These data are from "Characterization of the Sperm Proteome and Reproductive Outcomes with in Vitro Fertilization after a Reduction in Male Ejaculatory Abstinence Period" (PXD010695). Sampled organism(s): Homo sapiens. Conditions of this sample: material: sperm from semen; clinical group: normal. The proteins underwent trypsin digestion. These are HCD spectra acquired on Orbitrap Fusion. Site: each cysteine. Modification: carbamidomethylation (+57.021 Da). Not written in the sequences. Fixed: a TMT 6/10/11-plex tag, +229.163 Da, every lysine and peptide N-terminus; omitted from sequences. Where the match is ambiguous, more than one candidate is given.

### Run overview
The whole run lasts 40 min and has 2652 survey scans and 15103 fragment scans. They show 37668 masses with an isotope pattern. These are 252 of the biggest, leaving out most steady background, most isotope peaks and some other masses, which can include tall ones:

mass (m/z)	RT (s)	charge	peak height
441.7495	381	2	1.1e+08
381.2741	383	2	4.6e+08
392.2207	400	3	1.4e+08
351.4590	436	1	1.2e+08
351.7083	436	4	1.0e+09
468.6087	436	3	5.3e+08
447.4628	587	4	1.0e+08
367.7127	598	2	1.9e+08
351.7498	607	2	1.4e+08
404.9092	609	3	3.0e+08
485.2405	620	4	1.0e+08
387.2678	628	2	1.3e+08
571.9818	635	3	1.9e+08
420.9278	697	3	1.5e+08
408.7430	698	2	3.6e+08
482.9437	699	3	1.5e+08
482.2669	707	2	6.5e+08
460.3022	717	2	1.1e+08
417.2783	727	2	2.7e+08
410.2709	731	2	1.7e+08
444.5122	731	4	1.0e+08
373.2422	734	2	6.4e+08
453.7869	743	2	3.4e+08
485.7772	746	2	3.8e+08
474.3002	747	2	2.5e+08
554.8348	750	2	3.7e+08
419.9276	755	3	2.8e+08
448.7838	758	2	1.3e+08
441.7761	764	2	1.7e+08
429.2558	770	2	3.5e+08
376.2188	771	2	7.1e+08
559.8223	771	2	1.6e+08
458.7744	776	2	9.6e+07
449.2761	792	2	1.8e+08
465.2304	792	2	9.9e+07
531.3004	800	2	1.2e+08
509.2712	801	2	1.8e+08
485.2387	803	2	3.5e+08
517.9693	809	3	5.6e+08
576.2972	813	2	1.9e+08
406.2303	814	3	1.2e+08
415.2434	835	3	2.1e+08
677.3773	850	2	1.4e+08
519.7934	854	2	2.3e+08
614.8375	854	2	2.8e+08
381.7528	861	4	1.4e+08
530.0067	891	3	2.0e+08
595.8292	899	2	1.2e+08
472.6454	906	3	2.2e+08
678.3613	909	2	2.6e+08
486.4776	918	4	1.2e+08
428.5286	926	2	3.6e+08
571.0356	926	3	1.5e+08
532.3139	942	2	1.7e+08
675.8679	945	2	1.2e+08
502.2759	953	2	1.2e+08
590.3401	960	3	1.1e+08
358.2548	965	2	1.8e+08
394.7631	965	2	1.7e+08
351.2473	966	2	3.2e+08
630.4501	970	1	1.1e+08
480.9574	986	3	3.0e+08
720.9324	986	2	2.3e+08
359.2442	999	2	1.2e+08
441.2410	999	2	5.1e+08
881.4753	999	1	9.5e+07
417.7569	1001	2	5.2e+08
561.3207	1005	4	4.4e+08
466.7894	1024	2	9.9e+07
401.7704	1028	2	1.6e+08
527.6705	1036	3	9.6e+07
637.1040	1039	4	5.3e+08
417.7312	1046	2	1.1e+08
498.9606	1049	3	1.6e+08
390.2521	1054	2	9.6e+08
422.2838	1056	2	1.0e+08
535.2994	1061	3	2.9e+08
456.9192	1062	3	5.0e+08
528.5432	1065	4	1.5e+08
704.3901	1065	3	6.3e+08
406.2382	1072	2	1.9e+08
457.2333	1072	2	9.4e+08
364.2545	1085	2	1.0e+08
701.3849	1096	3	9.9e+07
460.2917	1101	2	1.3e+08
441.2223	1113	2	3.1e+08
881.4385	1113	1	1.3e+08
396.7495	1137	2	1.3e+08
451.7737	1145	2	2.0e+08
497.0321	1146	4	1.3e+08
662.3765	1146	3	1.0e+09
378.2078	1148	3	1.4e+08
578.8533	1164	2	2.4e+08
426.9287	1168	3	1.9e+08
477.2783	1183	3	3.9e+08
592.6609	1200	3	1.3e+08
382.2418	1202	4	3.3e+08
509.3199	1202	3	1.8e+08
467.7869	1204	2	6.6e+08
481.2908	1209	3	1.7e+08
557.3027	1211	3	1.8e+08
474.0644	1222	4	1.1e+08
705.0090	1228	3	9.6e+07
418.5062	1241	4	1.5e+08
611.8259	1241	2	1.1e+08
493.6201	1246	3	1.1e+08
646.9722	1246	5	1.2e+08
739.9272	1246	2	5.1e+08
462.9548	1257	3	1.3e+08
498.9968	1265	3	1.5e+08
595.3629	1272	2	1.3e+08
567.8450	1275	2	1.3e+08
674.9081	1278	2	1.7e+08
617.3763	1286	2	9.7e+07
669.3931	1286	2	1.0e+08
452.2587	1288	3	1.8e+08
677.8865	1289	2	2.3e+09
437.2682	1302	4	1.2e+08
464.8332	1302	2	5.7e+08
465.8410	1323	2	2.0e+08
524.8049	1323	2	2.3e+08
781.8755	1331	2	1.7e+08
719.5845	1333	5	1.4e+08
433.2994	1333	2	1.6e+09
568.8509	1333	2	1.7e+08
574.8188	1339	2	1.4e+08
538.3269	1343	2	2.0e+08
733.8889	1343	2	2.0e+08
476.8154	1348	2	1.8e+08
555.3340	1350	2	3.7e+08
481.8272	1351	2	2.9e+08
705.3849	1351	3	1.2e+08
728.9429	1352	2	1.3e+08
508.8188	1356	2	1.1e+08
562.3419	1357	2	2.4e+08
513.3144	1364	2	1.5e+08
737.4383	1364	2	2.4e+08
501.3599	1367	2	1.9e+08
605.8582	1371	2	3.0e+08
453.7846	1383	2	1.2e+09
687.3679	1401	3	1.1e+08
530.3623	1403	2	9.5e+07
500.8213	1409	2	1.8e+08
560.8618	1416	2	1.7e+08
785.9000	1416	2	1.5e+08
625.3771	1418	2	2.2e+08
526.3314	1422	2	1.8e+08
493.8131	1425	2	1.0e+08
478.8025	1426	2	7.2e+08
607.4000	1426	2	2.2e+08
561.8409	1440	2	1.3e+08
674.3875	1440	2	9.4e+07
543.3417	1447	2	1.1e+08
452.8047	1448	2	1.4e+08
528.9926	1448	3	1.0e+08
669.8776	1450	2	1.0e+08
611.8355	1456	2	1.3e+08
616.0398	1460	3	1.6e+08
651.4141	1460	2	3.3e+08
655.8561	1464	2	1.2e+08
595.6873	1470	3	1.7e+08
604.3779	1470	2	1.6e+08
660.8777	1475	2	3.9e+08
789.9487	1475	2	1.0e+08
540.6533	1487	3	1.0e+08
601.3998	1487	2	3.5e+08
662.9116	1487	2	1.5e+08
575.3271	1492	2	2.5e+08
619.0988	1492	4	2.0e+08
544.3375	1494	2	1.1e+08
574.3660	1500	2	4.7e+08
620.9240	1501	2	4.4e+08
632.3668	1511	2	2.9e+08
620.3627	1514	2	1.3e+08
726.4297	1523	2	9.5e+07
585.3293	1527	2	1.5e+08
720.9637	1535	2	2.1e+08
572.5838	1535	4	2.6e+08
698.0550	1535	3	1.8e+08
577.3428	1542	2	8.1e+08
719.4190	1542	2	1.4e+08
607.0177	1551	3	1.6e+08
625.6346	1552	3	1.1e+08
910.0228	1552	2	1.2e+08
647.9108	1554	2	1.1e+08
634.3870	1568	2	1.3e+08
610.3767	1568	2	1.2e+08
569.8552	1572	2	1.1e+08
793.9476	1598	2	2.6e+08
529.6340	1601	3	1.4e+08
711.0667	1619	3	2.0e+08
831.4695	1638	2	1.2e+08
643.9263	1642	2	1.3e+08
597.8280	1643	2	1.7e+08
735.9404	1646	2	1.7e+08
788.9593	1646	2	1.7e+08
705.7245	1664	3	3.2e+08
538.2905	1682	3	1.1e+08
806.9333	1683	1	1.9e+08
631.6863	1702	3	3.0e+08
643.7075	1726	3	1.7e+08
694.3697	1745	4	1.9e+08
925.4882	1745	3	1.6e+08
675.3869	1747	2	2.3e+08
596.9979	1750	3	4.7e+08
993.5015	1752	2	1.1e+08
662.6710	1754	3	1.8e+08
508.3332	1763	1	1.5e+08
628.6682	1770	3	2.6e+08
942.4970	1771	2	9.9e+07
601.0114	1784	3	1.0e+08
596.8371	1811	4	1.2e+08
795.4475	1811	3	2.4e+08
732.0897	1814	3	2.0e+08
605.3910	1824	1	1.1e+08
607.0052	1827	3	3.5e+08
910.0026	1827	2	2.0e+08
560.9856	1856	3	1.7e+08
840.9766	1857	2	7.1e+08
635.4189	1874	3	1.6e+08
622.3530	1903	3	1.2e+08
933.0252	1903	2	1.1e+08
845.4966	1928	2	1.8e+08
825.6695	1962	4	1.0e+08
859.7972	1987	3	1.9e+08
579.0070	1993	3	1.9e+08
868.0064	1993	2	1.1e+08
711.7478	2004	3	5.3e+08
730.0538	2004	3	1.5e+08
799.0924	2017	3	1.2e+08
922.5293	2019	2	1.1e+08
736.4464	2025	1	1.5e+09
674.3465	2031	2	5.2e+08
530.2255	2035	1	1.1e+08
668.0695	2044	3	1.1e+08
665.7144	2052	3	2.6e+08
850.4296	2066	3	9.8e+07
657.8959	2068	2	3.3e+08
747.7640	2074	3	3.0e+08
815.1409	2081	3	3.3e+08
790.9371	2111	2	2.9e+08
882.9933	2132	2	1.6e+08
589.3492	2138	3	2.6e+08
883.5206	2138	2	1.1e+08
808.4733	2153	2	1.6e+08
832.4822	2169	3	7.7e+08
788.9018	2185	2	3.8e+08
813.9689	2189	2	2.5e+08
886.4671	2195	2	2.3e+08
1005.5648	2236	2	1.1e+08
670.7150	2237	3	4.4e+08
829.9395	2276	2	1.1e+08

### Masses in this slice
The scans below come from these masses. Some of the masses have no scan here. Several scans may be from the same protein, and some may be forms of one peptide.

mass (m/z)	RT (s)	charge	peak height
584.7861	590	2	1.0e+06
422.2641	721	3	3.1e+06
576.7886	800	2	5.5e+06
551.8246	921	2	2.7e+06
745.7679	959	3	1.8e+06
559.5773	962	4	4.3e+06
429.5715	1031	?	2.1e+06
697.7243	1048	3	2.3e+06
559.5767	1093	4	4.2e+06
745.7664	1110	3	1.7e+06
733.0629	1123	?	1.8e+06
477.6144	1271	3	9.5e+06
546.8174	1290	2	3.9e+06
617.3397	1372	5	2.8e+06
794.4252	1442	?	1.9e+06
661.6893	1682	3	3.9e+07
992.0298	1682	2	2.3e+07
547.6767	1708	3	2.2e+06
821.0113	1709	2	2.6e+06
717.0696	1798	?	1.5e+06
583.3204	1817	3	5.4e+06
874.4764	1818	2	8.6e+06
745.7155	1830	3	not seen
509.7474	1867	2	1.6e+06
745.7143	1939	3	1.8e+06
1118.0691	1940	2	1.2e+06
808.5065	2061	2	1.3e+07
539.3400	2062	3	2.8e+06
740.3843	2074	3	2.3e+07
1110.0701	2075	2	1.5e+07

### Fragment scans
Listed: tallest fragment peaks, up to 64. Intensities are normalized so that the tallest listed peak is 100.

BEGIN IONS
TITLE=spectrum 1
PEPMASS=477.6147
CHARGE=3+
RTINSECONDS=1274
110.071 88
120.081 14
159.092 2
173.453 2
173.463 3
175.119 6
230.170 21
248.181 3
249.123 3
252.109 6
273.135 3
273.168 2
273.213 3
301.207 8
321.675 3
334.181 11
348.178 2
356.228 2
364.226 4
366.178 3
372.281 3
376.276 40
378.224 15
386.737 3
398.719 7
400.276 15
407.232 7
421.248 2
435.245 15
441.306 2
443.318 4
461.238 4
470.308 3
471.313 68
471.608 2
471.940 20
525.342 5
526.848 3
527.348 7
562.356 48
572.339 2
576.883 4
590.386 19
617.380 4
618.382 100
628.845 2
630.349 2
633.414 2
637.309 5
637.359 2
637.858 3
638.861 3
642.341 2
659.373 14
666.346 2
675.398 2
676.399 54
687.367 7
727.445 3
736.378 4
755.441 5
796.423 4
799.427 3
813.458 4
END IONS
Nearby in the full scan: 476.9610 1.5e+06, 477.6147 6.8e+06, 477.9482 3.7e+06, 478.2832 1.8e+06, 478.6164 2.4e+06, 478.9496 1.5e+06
Ions assigned: 110.071 is H immonium, 120.081 is F immonium, 159.092 is W immonium, 230.170 is cleaved tag, 252.109 is internal HN, 273.168 is y2-NH3++, 273.213 is a1, 301.207 is b1, 372.281 is a2, 376.276 is y1, 378.224 is b5++, 398.719 is y4-NH3++, 400.276 is b2, 407.232 is y4++, 435.245 is b6++, 443.318 is a3, 471.313 is b3, 471.608 is precursor-H2O+++, 471.940 is precursor-NH3+++, 562.356 is y2, 590.386 is a4, 618.382 is b4, 659.373 is y3-NH3, 676.399 is y3, 727.445 is a5, 755.441 is b5, 796.423 is y4-NH3, 813.458 is y4
Putative IDs:
* AVAFHNWK: confident

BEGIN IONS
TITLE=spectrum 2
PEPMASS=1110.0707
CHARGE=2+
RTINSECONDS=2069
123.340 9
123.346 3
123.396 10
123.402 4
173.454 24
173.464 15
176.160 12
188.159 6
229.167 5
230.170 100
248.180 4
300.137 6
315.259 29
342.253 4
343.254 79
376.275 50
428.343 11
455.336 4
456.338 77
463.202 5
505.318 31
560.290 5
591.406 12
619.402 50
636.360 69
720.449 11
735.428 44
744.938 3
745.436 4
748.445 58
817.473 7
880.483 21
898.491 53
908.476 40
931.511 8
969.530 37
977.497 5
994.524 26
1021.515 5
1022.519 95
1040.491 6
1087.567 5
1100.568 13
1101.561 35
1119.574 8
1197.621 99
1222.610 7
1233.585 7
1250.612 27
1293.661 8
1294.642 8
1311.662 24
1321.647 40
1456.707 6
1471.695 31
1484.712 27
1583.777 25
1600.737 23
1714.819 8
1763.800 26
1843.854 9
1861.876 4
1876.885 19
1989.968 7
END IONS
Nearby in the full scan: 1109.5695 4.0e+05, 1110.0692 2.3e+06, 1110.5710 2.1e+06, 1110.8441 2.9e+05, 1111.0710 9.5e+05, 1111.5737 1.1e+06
Ions assigned: 230.170 is cleaved tag, 300.137 is internal PMA, 315.259 is a1, 343.254 is b1, 376.275 is y1, 428.343 is a2, 456.338 is b2, 463.202 is internal PMAY, 505.318 is y2, 591.406 is a3, 619.402 is b3, 636.360 is y3, 720.449 is a4, 735.428 is y4, 748.445 is b4, 880.483 is y5-H2O, 898.491 is y5, 908.476 is b5, 969.530 is y6, 994.524 is a6, 1022.519 is b6, 1100.568 is y7, 1101.561 is precursor-NH3++, 1119.574 is b7, 1197.621 is y8, 1222.610 is a8, 1233.585 is b8-NH3, 1250.612 is b8, 1293.661 is y9-H2O, 1294.642 is y9-NH3, 1311.662 is y9, 1321.647 is b9, 1471.695 is y10, 1484.712 is b10, 1583.777 is b11, 1600.737 is y11, 1714.819 is b12, 1763.800 is y12, 1843.854 is b13, 1876.885 is y13
Putative IDs:
* LLYECNPMAYVMEK: confident

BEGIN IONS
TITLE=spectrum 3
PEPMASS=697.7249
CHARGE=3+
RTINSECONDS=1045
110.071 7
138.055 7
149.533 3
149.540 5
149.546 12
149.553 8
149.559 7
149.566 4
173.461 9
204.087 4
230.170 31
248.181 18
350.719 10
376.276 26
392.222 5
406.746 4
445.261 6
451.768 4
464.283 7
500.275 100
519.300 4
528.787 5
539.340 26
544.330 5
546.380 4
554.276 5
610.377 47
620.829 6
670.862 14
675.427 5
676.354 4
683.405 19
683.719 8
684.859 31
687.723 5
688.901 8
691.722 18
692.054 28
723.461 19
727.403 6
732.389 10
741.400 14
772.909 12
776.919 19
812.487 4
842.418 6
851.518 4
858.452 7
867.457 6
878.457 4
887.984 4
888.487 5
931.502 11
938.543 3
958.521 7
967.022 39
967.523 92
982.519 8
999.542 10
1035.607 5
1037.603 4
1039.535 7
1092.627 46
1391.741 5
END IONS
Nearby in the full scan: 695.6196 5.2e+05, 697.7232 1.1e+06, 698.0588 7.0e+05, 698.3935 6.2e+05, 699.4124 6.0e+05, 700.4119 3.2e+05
Ions assigned: 230.170 is cleaved tag, 350.719 is b4++, 376.276 is y1, 445.261 is b2, 500.275 is b7++, 528.787 is b8++, 539.340 is y2, 544.330 is b3, 610.377 is y3, 620.829 is b10++, 683.405 is b4-NH3, 684.859 is b11++, 691.722 is precursor-H2O+++, 692.054 is precursor-NH3+++, 723.461 is y4, 732.389 is b12-H2O++, 741.400 is b12++, 776.919 is b13++, 851.518 is y5, 858.452 is b14++, 887.984 is y14++, 888.487 is y14++ iso1, 938.543 is y6, 982.519 is b7-NH3, 999.542 is b7, 1035.607 is y7, 1039.535 is b8-NH3, 1092.627 is y8, 1391.741 is y11
Putative IDs:
* SQVRPSDGPSQIAYK: confident

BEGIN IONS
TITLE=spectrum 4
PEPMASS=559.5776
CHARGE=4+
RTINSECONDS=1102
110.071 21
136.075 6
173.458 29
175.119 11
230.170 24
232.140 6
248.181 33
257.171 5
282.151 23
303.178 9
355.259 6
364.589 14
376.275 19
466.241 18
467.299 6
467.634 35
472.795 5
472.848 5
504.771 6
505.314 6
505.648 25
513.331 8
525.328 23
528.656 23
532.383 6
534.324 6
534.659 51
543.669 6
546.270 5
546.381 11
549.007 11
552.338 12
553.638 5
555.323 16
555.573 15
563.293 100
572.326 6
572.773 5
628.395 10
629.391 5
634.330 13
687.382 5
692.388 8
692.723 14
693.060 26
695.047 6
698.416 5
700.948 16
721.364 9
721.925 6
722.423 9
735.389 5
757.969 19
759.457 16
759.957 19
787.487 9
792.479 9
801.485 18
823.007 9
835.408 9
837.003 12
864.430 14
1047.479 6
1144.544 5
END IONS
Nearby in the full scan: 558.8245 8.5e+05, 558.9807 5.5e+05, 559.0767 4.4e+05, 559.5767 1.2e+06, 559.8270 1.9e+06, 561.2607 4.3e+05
Ions assigned: 136.075 is Y immonium, 175.119 is y1, 230.170 is cleaved tag, 282.151 is y5++, 303.178 is y3, 364.589 is b3+++, 466.241 is y4, 467.634 is b6+++, 472.848 is b2++, 505.648 is b7+++, 534.659 is b8+++, 546.270 is y5-NH3, 546.381 is b3++, 555.323 is precursor-NH3++++, 555.573 is precursor-NH3++++ iso1, 563.293 is y5, 572.773 is y11++, 634.330 is y6, 700.948 is b6++, 721.364 is y7, 757.969 is b7++, 792.479 is b8-H2O++, 801.485 is b8++, 835.408 is y8, 837.003 is b9++, 1047.479 is y10, 1144.544 is y11
Putative IDs:
* KKFPPDNSAPYGAR: confident

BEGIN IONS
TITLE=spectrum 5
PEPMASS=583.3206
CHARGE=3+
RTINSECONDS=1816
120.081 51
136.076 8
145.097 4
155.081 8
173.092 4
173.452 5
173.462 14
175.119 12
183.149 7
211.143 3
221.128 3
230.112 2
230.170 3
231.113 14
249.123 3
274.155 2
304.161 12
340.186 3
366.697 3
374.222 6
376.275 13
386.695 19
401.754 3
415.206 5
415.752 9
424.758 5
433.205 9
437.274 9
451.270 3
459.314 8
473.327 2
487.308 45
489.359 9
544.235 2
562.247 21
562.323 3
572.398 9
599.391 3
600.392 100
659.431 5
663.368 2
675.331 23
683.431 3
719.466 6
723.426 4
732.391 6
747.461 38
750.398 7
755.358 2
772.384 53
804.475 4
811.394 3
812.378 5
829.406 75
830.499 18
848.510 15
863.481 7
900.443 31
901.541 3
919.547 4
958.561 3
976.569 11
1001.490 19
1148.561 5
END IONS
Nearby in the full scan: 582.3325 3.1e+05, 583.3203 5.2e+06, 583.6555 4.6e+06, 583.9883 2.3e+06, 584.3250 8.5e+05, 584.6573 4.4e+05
Ions assigned: 120.081 is F immonium, 145.097 is internal TA-CO, 155.081 is internal GP, 173.092 is internal TA, 175.119 is y1, 183.149 is internal PL-CO, 211.143 is internal PL, 221.128 is internal FT-CO, 230.112 is internal TAG, 230.170 is cleaved tag, 231.113 is internal FT-H2O, 249.123 is internal FT, 304.161 is y2, 340.186 is internal PLE, 374.222 is b2, 386.695 is y6++, 415.206 is y7++, 433.205 is y3, 459.314 is a3, 487.308 is b3, 544.235 is y4-H2O, 562.247 is y4, 572.398 is a4, 600.392 is b4, 675.331 is y5, 719.466 is a5, 747.461 is b5, 755.358 is y6-NH3, 772.384 is y6, 811.394 is y7-H2O, 812.378 is y7-NH3, 829.406 is y7, 830.499 is b6-H2O, 848.510 is b6, 900.443 is y8, 901.541 is b7-H2O, 919.547 is b7, 958.561 is b8-H2O, 976.569 is b8, 1001.490 is y9, 1148.561 is y10
Putative IDs:
* GSLLFTAGPLEEER: confident
Apparently also in the isolation window: NFATSLYSM(+15.99)IK (3+), giving 376.275 is y1, 489.359 is y2, 562.323 is b3, 663.368 is b4, 723.426 is y4, 750.398 is b5, 863.481 is b6

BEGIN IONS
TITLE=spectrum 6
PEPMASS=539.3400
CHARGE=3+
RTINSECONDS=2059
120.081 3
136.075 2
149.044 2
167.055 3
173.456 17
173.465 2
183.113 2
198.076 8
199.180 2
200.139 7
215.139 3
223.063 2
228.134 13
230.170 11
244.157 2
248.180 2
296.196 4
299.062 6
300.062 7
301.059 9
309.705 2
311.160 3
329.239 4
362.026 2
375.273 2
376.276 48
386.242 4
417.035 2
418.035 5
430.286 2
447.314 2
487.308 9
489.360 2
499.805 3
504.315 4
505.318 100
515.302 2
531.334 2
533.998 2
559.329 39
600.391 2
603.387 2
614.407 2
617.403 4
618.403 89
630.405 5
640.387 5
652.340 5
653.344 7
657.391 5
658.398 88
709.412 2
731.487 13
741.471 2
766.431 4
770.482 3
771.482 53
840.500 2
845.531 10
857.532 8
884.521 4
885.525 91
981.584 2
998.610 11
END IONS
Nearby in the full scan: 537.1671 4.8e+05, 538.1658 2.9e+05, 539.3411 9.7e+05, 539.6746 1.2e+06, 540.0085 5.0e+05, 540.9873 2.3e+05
Ions assigned: 200.139 is internal LN-CO, 228.134 is internal LN, 230.170 is cleaved tag, 244.157 is y2-H2O++, 309.705 is y3++, 329.239 is b1, 376.276 is y1, 430.286 is b2, 487.308 is y2-H2O, 505.318 is y2, 531.334 is a3, 559.329 is b3, 600.391 is y3-H2O, 618.403 is y3, 630.405 is a4, 640.387 is b4-H2O, 658.398 is b4, 731.487 is y4, 771.482 is b5, 845.531 is y5, 857.532 is a6, 885.525 is b6, 981.584 is b7-NH3, 998.610 is b7
Putative IDs:
* VTEVLNILEK: confident

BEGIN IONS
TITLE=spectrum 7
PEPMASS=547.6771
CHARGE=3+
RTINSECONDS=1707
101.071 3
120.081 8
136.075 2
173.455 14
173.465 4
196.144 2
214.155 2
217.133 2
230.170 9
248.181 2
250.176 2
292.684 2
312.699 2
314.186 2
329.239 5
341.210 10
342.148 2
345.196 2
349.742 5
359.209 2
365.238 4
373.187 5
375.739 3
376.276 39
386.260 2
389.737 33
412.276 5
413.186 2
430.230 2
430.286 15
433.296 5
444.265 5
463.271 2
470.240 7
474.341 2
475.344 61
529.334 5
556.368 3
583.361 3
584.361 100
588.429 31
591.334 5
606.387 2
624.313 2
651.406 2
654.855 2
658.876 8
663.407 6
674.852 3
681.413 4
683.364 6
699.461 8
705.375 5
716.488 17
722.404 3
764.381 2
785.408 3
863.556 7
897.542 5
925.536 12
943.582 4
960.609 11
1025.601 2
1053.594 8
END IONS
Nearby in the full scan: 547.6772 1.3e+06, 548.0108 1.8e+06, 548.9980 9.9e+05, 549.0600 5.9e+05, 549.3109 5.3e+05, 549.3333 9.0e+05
Ions assigned: 101.071 is Q immonium, 120.081 is F immonium, 230.170 is cleaved tag, 329.239 is b1, 373.187 is internal PFQ, 376.276 is y1, 412.276 is b2-H2O, 430.286 is b2, 470.240 is internal PPFQ, 475.344 is y2, 529.334 is y7++, 556.368 is a4, 584.361 is b4, 588.429 is y3, 624.313 is internal PGPPFQ, 663.407 is b5-H2O, 681.413 is b5, 699.461 is y4-NH3, 716.488 is y4, 863.556 is y5, 897.542 is a7, 925.536 is b7, 943.582 is y6-NH3, 960.609 is y6, 1025.601 is a8, 1053.594 is b8
Putative IDs:
* VTPGPPFQIVK: confident

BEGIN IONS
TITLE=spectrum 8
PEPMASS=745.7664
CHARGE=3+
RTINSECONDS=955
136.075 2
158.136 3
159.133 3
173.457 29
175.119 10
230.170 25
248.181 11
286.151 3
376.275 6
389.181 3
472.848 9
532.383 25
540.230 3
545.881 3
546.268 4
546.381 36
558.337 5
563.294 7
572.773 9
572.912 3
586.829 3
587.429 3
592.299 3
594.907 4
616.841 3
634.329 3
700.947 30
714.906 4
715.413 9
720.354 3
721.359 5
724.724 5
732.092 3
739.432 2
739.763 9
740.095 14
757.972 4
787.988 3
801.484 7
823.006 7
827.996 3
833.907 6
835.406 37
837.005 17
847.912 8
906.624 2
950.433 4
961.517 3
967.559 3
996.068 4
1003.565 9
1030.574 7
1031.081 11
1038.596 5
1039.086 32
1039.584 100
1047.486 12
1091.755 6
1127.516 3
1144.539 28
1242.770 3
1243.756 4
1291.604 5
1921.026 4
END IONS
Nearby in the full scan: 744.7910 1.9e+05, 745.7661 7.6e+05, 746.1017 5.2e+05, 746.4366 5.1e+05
Same neutral mass as scan 4, at another charge, but 2 min earlier. Shared peaks include scan 4's y1, y5, y6, y7, y8, y10, y11 and y11++.
Ions assigned: 136.075 is Y immonium, 175.119 is y1, 230.170 is cleaved tag, 286.151 is y3-NH3, 389.181 is internal APYG, 472.848 is b2++, 546.268 is y5-NH3, 546.381 is b3++, 563.294 is y5, 572.773 is y11++, 587.429 is b1, 594.907 is b4++, 634.329 is y6, 700.947 is b6++, 721.359 is y7, 739.763 is precursor-H2O+++, 740.095 is precursor-NH3+++, 757.972 is b7++, 801.484 is b8++, 827.996 is b9-H2O++, 835.406 is y8, 837.005 is b9++, 950.433 is y9, 1047.486 is y10, 1091.755 is b3, 1127.516 is y11-NH3, 1144.539 is y11, 1291.604 is y12
Putative IDs:
* KKFPPDNSAPYGAR: confident

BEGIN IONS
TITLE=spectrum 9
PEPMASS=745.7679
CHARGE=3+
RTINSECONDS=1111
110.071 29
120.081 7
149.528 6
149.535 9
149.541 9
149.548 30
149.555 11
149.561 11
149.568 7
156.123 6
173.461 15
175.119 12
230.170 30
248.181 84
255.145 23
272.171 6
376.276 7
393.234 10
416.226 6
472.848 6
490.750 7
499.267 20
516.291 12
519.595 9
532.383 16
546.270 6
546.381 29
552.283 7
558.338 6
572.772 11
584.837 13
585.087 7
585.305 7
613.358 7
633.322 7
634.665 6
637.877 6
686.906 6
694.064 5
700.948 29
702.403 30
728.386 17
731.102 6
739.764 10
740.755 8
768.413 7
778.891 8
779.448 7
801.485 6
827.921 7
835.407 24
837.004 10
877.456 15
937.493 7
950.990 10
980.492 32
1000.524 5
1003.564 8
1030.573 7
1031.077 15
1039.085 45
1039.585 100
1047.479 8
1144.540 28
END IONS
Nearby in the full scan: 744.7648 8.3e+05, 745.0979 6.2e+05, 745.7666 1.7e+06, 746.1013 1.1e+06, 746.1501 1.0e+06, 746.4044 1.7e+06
The same neutral mass as scan 4, at another charge and at about the same time. Shared peaks include that scan's b6++, b8++, b9++, y1, y8, y10, y11 and y11++.
Ions assigned: 120.081 is F immonium, 175.119 is y1, 230.170 is cleaved tag, 472.848 is b2++, 546.270 is y5-NH3, 546.381 is b3++, 572.772 is y11++, 700.948 is b6++, 739.764 is precursor-H2O+++, 801.485 is b8++, 835.407 is y8, 837.004 is b9++, 1047.479 is y10, 1144.540 is y11
Putative IDs:
* KKFPPDNSAPYGAR: confident

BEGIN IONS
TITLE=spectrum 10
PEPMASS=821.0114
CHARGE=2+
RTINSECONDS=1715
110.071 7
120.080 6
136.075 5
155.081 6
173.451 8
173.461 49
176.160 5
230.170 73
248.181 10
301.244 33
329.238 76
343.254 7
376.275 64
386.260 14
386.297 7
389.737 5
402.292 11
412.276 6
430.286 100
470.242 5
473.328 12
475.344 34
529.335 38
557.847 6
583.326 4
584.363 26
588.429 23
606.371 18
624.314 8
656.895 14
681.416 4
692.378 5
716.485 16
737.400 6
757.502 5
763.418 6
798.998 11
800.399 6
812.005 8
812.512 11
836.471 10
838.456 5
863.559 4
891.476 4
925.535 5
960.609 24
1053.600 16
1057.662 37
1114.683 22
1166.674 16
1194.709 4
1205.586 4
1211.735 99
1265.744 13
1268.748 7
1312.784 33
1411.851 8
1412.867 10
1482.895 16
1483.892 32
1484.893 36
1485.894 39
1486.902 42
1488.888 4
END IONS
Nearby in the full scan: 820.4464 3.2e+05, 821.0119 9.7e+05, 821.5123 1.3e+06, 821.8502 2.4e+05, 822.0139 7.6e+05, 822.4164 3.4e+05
Same neutral mass as scan 7, at another charge and at about the same time. The peaks in common include that scan's b8, y1, y2, y3, y4, y5, y6 and y7++.
Ions assigned: 120.080 is F immonium, 155.081 is internal PG, 230.170 is cleaved tag, 301.244 is a1, 329.238 is b1, 376.275 is y1, 402.292 is a2, 412.276 is b2-H2O, 430.286 is b2, 470.242 is internal PPFQ, 475.344 is y2, 529.335 is y7++, 557.847 is y8++, 583.326 is internal PPFQI, 584.363 is b4, 588.429 is y3, 606.371 is y9++, 624.314 is internal PGPPFQ, 656.895 is y10++, 681.416 is b5, 716.485 is y4, 812.005 is precursor-H2O++, 812.512 is precursor-H2O++ iso1, 863.559 is y5, 925.535 is b7, 960.609 is y6, 1053.600 is b8, 1057.662 is y7, 1114.683 is y8, 1166.674 is b9, 1194.709 is y9-NH3, 1211.735 is y9, 1265.744 is b10, 1312.784 is y10
Putative IDs:
* VTPGPPFQIVK: confident

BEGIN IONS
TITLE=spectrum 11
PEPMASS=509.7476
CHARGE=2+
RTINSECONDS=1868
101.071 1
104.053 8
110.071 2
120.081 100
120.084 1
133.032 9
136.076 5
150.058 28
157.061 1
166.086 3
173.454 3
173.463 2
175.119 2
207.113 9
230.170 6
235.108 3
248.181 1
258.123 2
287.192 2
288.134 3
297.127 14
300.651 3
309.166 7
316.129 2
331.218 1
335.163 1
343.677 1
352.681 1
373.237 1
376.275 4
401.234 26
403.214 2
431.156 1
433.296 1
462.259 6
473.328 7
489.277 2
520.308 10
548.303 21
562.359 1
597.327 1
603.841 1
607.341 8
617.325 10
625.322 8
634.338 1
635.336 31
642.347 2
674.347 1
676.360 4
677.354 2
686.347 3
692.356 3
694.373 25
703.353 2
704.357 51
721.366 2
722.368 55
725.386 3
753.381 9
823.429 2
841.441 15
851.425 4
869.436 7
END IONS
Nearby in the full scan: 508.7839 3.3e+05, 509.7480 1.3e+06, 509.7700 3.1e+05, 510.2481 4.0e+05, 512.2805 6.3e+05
Ions assigned: 104.053 is M immonium, 120.081 is F immonium, 150.058 is y1, 207.113 is internal FS-CO, 230.170 is cleaved tag, 235.108 is internal FS, 287.192 is b1, 297.127 is y2, 373.237 is a2, 401.234 is b2, 520.308 is a3, 548.303 is b3, 607.341 is a4, 617.325 is b4-H2O, 635.336 is b4, 694.373 is a5, 704.357 is b5-H2O, 722.368 is b5, 841.441 is a6, 851.425 is b6-H2O, 869.436 is b6
Putative IDs:
* GNFSSFM: confident

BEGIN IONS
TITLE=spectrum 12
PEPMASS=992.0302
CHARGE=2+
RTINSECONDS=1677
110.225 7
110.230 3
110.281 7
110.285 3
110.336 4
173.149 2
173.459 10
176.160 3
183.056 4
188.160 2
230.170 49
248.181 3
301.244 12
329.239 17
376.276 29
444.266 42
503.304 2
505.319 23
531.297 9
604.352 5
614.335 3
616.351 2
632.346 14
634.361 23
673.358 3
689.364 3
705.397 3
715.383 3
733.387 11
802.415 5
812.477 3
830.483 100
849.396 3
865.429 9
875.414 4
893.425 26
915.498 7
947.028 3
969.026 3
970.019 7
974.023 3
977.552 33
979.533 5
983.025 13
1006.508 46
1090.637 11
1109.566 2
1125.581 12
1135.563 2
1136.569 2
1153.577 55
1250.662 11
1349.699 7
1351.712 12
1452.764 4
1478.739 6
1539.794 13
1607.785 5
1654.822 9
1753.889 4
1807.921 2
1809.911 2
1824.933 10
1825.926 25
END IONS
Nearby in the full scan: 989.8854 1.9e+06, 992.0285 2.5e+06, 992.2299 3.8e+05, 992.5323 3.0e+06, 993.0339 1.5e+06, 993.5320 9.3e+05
Ions assigned: 230.170 is cleaved tag, 301.244 is a1, 329.239 is b1, 376.276 is y1, 444.266 is b2, 503.304 is a3, 505.319 is y2, 531.297 is b3, 604.352 is a4, 614.335 is b4-H2O, 616.351 is y3-H2O, 632.346 is b4, 634.361 is y3, 705.397 is a5, 715.383 is b5-H2O, 733.387 is b5, 812.477 is y5-H2O, 830.483 is y5, 865.429 is a6, 875.414 is b6-H2O, 893.425 is b6, 977.552 is y6, 983.025 is precursor-H2O++, 1006.508 is b7, 1090.637 is y7, 1125.581 is a8, 1135.563 is b8-H2O, 1136.569 is b8-H2O iso1, 1153.577 is b8, 1250.662 is y8, 1349.699 is b10, 1351.712 is y9, 1452.764 is y10, 1478.739 is b11, 1539.794 is y11, 1607.785 is b12, 1654.822 is y12
Putative IDs:
* VDSTTCLFPVEEK: confident

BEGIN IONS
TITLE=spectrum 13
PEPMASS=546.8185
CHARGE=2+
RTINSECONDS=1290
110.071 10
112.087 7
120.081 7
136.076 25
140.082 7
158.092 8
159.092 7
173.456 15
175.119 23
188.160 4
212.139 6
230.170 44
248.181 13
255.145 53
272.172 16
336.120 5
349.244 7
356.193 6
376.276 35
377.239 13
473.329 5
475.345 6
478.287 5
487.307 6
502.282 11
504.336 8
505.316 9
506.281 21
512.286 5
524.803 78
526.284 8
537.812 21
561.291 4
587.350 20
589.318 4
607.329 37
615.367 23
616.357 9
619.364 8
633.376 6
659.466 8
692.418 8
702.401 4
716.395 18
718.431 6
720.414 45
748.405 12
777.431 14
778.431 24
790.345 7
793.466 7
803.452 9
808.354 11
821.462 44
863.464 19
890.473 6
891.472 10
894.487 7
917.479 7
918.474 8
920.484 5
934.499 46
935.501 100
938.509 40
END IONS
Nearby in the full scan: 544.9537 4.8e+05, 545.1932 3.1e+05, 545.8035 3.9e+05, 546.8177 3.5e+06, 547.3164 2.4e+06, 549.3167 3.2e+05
Ions assigned: 112.087 is R-NH3 immonium, 120.081 is F immonium, 158.092 is y1-NH3, 175.119 is y1, 230.170 is cleaved tag, 255.145 is y2-NH3, 272.172 is y2, 349.244 is a1, 356.193 is y3-NH3, 377.239 is b1, 478.287 is a2, 506.281 is b2, 537.812 is precursor-H2O++, 587.350 is y5, 589.318 is b3-H2O, 607.329 is b3, 692.418 is a4, 702.401 is b4-H2O, 716.395 is y6, 720.414 is b4, 793.466 is a5, 803.452 is b5-H2O, 821.462 is b5
Putative IDs:
* FETLTPR: confident
Apparently also in the isolation window: ANSLYIDQEK (3+), giving 376.276 is y1, 502.282 is b3, 505.316 is y2, 615.367 is b4, 633.376 is y3, 748.405 is y4, 778.431 is b5

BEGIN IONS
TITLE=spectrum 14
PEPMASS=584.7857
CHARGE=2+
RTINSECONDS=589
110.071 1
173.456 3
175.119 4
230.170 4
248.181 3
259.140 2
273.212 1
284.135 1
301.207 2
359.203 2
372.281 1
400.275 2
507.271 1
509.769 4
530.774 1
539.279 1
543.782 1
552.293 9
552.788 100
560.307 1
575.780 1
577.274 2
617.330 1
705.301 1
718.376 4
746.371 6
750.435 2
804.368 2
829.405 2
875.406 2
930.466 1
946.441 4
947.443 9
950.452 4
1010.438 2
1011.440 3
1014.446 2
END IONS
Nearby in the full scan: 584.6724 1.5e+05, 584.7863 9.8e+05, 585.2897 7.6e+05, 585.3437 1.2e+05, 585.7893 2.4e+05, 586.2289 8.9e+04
Ions assigned: 175.119 is y1, 230.170 is cleaved tag, 259.140 is y2-NH3, 273.212 is a1, 301.207 is b1, 359.203 is y3-CH4SO, 372.281 is a2, 400.275 is b2, 552.788 is precursor-CH4SO++, 560.307 is b3, 575.780 is precursor-H2O++, 617.330 is b4, 705.301 is y6-CH4SO, 718.376 is a5, 746.371 is b5, 804.368 is y7-CH4SO, 829.405 is b6-CH4SO
Putative IDs:
* AVCGEM(+15.99)TR: fairly confident

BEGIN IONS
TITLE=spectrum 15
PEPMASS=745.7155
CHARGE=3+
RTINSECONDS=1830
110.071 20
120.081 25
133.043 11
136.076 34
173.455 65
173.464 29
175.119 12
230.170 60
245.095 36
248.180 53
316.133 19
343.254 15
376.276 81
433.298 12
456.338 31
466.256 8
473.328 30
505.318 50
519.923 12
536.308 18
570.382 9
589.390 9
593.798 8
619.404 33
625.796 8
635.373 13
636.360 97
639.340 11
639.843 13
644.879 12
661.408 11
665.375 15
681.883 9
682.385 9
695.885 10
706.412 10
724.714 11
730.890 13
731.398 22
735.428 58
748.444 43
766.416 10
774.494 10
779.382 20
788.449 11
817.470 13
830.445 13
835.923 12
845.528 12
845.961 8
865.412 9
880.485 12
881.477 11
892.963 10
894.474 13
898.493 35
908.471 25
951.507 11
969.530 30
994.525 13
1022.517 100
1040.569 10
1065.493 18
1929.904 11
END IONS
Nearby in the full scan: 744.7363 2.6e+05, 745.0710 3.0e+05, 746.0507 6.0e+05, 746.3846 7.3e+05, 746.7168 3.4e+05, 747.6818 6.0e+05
Relative to scan 2, this peptide measures about 16.00 Da heavier. Recurring here: scan 2's b5, b6, y1, y2, y3, y4, y5 and y6.
Ions assigned: 133.043 is C(cam) immonium, 136.076 is Y immonium, 230.170 is cleaved tag, 245.095 is internal PM(+15.99), 316.133 is internal PM(+15.99)A, 343.254 is b1, 376.276 is y1, 456.338 is b2, 505.318 is y2, 619.404 is b3, 636.360 is y3, 735.428 is y4, 748.444 is b4, 880.485 is y5-H2O, 898.493 is y5, 908.471 is b5, 969.530 is y6, 994.525 is a6, 1022.517 is b6
Putative IDs:
* LLYECNPM(+15.99)AYVMEK: confident

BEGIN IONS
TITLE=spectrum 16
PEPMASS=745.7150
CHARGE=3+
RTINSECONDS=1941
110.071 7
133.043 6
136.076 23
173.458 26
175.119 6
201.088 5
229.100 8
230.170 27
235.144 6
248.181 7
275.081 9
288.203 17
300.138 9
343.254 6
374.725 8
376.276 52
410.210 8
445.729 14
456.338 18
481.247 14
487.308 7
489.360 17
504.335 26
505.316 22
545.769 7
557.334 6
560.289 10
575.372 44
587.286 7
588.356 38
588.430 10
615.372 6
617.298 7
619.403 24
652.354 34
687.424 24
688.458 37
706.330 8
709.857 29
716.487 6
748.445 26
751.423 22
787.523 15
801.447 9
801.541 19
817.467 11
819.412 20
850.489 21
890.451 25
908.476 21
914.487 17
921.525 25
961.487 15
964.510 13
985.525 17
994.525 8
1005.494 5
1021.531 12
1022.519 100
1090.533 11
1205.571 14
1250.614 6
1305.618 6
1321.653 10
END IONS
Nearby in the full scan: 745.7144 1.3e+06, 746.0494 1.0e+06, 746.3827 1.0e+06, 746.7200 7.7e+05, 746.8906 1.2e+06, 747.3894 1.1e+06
The same precursor as scan 15, but 2 min later. A modification may sit on another residue here, which would move the fragments between the two sites. Recurring here: that scan's b1, b2, b3, b4, b5, b6, y1 and y2.
Ions assigned: 133.043 is C(cam) immonium, 136.076 is Y immonium, 229.100 is internal PM, 230.170 is cleaved tag, 275.081 is internal CN, 300.138 is internal PMA, 343.254 is b1, 376.276 is y1, 456.338 is b2, 487.308 is y2-H2O, 505.316 is y2, 588.356 is y3-CH4SO, 619.403 is b3, 652.354 is y3, 687.424 is y4-CH4SO, 748.445 is b4, 751.423 is y4, 850.489 is y5-CH4SO, 908.476 is b5, 914.487 is y5, 921.525 is y6-CH4SO, 985.525 is y6, 994.525 is a6, 1005.494 is b6-NH3, 1022.519 is b6, 1250.614 is b8, 1321.653 is b9
Putative IDs:
* LLYECNPMAYVM(+15.99)EK: confident

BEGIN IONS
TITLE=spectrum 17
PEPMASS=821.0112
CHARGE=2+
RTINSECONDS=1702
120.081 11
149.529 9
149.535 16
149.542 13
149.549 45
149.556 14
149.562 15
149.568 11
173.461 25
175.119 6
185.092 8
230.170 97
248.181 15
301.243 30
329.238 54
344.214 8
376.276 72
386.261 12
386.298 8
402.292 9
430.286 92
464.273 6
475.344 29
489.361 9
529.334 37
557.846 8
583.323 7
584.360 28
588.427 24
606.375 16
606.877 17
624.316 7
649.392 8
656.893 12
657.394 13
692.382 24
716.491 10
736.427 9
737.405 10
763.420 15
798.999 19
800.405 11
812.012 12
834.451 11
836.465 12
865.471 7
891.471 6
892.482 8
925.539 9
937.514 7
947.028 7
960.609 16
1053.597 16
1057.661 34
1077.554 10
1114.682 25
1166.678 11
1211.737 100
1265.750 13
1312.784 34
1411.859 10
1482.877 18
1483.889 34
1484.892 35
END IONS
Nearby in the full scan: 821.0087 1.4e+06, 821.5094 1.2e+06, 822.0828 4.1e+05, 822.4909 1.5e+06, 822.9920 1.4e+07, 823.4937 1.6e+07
The same precursor as scan 10 and at about the same time. The peaks in common include that scan's y7, y7++, y8, y8++, y9, y9++, y10 and y10++.
Ions assigned: 120.081 is F immonium, 230.170 is cleaved tag, 301.243 is a1, 329.238 is b1, 376.276 is y1, 402.292 is a2, 430.286 is b2, 475.344 is y2, 529.334 is y7++, 557.846 is y8++, 583.323 is internal PPFQI, 584.360 is b4, 588.427 is y3, 606.375 is y9++, 606.877 is y9++ iso1, 624.316 is internal PGPPFQ, 656.893 is y10++, 657.394 is y10++ iso1, 716.491 is y4, 812.012 is precursor-H2O++, 925.539 is b7, 960.609 is y6, 1053.597 is b8, 1057.661 is y7, 1114.682 is y8, 1166.678 is b9, 1211.737 is y9, 1265.750 is b10, 1312.784 is y10
Putative IDs:
* VTPGPPFQIVK: confident

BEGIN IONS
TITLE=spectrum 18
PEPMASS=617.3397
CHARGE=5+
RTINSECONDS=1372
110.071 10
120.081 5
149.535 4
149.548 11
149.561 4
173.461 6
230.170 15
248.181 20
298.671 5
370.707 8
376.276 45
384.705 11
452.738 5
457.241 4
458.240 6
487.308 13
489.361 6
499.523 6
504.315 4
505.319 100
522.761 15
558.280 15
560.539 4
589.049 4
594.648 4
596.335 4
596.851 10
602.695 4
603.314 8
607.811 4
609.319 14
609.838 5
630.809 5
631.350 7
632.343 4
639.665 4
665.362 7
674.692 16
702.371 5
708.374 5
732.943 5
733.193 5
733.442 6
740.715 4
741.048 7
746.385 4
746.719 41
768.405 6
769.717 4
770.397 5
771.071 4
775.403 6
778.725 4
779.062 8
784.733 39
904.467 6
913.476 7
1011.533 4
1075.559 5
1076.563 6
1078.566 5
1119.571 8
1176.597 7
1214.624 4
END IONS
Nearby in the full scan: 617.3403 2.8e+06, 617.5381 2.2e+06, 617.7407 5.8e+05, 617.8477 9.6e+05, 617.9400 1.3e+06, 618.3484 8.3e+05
Ions assigned: -
Putative IDs: unassigned

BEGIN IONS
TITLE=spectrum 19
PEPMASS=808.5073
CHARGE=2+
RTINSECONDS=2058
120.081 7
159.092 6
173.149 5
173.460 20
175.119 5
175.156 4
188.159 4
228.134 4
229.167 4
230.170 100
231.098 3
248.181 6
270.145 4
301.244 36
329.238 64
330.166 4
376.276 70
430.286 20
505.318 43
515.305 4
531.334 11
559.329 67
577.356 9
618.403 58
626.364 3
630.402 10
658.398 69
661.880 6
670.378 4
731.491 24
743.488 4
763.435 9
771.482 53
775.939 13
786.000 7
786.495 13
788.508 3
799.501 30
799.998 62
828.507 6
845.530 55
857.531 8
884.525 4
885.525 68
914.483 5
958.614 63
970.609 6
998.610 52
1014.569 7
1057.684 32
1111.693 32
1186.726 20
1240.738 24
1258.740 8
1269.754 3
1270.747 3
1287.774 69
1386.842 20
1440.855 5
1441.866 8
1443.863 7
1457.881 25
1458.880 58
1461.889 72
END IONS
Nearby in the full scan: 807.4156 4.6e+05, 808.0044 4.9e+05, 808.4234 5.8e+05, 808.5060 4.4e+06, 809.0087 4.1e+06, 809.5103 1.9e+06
The same neutral mass as scan 6, in a different charge state and at about the same time. Recurring here: scan 6's b5, b6, b7, y1, y2, y3, y4 and y5.
Ions assigned: 228.134 is internal LN, 230.170 is cleaved tag, 231.098 is internal TE, 301.244 is a1, 329.238 is b1, 330.166 is internal TEV, 376.276 is y1, 430.286 is b2, 505.318 is y2, 531.334 is a3, 559.329 is b3, 618.403 is y3, 630.402 is a4, 658.398 is b4, 731.491 is y4, 743.488 is a5, 771.482 is b5, 799.501 is precursor-H2O++, 799.998 is precursor-NH3++, 828.507 is y5-NH3, 845.530 is y5, 857.531 is a6, 885.525 is b6, 958.614 is y6, 970.609 is a7, 998.610 is b7, 1057.684 is y7, 1111.693 is b8, 1186.726 is y8, 1240.738 is b9, 1269.754 is y9-H2O, 1270.747 is y9-NH3, 1287.774 is y9
Putative IDs:
* VTEVLNILEK: confident

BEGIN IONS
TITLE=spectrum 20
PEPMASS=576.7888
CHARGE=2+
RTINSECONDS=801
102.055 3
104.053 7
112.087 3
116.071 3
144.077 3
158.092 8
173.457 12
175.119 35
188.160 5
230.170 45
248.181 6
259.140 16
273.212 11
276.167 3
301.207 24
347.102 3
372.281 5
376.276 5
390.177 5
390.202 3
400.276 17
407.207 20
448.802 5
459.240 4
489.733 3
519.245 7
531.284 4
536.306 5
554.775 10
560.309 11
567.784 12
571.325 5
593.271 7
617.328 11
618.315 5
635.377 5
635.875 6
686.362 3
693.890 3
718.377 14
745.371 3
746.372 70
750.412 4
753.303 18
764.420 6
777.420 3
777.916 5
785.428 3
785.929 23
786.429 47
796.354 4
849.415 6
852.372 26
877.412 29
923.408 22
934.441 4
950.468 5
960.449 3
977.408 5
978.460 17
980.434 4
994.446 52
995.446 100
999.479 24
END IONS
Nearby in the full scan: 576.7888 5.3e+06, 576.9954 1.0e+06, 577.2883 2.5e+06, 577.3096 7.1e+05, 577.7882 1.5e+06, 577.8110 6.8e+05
Relative to scan 14, the neutral mass is about 15.99 Da lighter. The peaks in common include scan 14's b1, b2, b3, b4, b5 and y1.
Ions assigned: 102.055 is E immonium, 104.053 is M immonium, 112.087 is R-NH3 immonium, 158.092 is y1-NH3, 175.119 is y1, 230.170 is cleaved tag, 259.140 is y2-NH3, 273.212 is a1, 276.167 is y2, 301.207 is b1, 347.102 is internal CGE, 372.281 is a2, 390.177 is y3-NH3, 400.276 is b2, 407.207 is y3, 560.309 is b3, 567.784 is precursor-H2O++, 593.271 is y5, 617.328 is b4, 718.377 is a5, 746.372 is b5, 753.303 is y6, 849.415 is a6, 852.372 is y7, 877.412 is b6, 950.468 is a7, 960.449 is b7-H2O, 978.460 is b7
Putative IDs:
* AVCGEMTR: confident

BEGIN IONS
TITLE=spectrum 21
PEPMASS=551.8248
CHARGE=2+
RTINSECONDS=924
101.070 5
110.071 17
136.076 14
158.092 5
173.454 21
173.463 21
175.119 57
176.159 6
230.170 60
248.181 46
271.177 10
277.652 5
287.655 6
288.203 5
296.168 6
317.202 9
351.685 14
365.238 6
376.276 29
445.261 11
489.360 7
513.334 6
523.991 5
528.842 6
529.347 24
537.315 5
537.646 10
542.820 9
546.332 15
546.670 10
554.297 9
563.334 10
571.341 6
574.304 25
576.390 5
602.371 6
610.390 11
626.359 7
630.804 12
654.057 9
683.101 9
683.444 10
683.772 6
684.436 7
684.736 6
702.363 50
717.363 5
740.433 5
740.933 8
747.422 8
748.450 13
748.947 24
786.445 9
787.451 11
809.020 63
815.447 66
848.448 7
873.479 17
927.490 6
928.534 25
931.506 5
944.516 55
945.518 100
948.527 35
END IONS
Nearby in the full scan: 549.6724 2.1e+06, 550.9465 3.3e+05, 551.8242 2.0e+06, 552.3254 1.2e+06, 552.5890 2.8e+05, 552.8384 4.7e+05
Ions assigned: 101.070 is Q immonium, 158.092 is y1-NH3, 175.119 is y1, 230.170 is cleaved tag, 271.177 is y2-NH3, 288.203 is y2, 317.202 is b1, 445.261 is b2, 529.347 is y4, 542.820 is precursor-H2O++, 574.304 is b3, 702.363 is b4, 786.445 is y6, 787.451 is a5, 815.447 is b5, 928.534 is b6
Putative IDs:
* SQEQLIR: confident

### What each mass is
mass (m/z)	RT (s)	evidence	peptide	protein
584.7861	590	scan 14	AVCGEM(+15.99)TR	BIRC6
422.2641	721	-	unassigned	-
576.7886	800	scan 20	AVCGEMTR	BIRC6
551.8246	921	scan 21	SQEQLIR	EVPL
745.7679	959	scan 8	KKFPPDNSAPYGAR	FBP1
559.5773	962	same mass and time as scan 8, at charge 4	KKFPPDNSAPYGAR	FBP1
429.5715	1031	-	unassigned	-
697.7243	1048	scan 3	SQVRPSDGPSQIAYK	EVPL
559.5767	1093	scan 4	KKFPPDNSAPYGAR	FBP1
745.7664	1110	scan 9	KKFPPDNSAPYGAR	FBP1
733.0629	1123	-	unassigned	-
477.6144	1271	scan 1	AVAFHNWK	LYPD4
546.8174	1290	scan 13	FETLTPR	BIRC6
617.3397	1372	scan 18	unassigned	-
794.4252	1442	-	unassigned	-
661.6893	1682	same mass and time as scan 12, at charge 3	VDSTTCLFPVEEK	GFPT1
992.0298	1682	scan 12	VDSTTCLFPVEEK	GFPT1
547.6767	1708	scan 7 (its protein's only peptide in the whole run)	VTPGPPFQIVK	SPATA31H1 (rests on one peptide)
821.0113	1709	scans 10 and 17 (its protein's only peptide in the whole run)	VTPGPPFQIVK	SPATA31H1 (rests on one peptide)
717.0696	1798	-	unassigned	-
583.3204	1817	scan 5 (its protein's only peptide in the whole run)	GSLLFTAGPLEEER	BLVRA (rests on one peptide)
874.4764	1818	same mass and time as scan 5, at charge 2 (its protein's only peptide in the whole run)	GSLLFTAGPLEEER	BLVRA (rests on one peptide)
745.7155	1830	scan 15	LLYECNPM(+15.99)AYVMEK	FBP1
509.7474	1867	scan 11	GNFSSFM	GFPT1
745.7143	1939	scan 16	LLYECNPMAYVM(+15.99)EK	FBP1
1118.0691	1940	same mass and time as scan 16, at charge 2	LLYECNPMAYVM(+15.99)EK	FBP1
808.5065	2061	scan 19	VTEVLNILEK	LYPD4
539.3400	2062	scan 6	VTEVLNILEK	LYPD4
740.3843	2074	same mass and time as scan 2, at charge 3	LLYECNPMAYVMEK	FBP1
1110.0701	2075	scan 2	LLYECNPMAYVMEK	FBP1

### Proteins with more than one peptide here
- Scans 1, 6 and 19: 2 peptides of Ly6/PLAUR domain-containing protein 4 (LYPD4, Q6UWN0). These scans cover residues 39-46 and 210-219 of its 246 residues.
- Scans 2, 4, 8, 9, 15 and 16: 2 peptides of Fructose-1,6-bisphosphatase 1 (FBP1, P09467). These scans cover residues 231-244 and 278-291 of its 338 residues.
- Scans 3 and 21: 2 peptides of Envoplakin (EVPL, Q92817). These scans cover residues 772-786 and 1287-1293 of its 2033 residues.
- Scans 11 and 12: 2 peptides of Glutamine--fructose-6-phosphate aminotransferase [isomerizing] 1 (GFPT1, Q06210). These scans cover residues 259-271 and 337-343 of its 699 residues.
- Scans 13, 14 and 20: 2 peptides of Dual E2 ubiquitin-conjugating enzyme/E3 ubiquitin-protein ligase BIRC6 (BIRC6, Q9NR09). These scans cover residues 1031-1037 and 2908-2915 of its 4857 residues.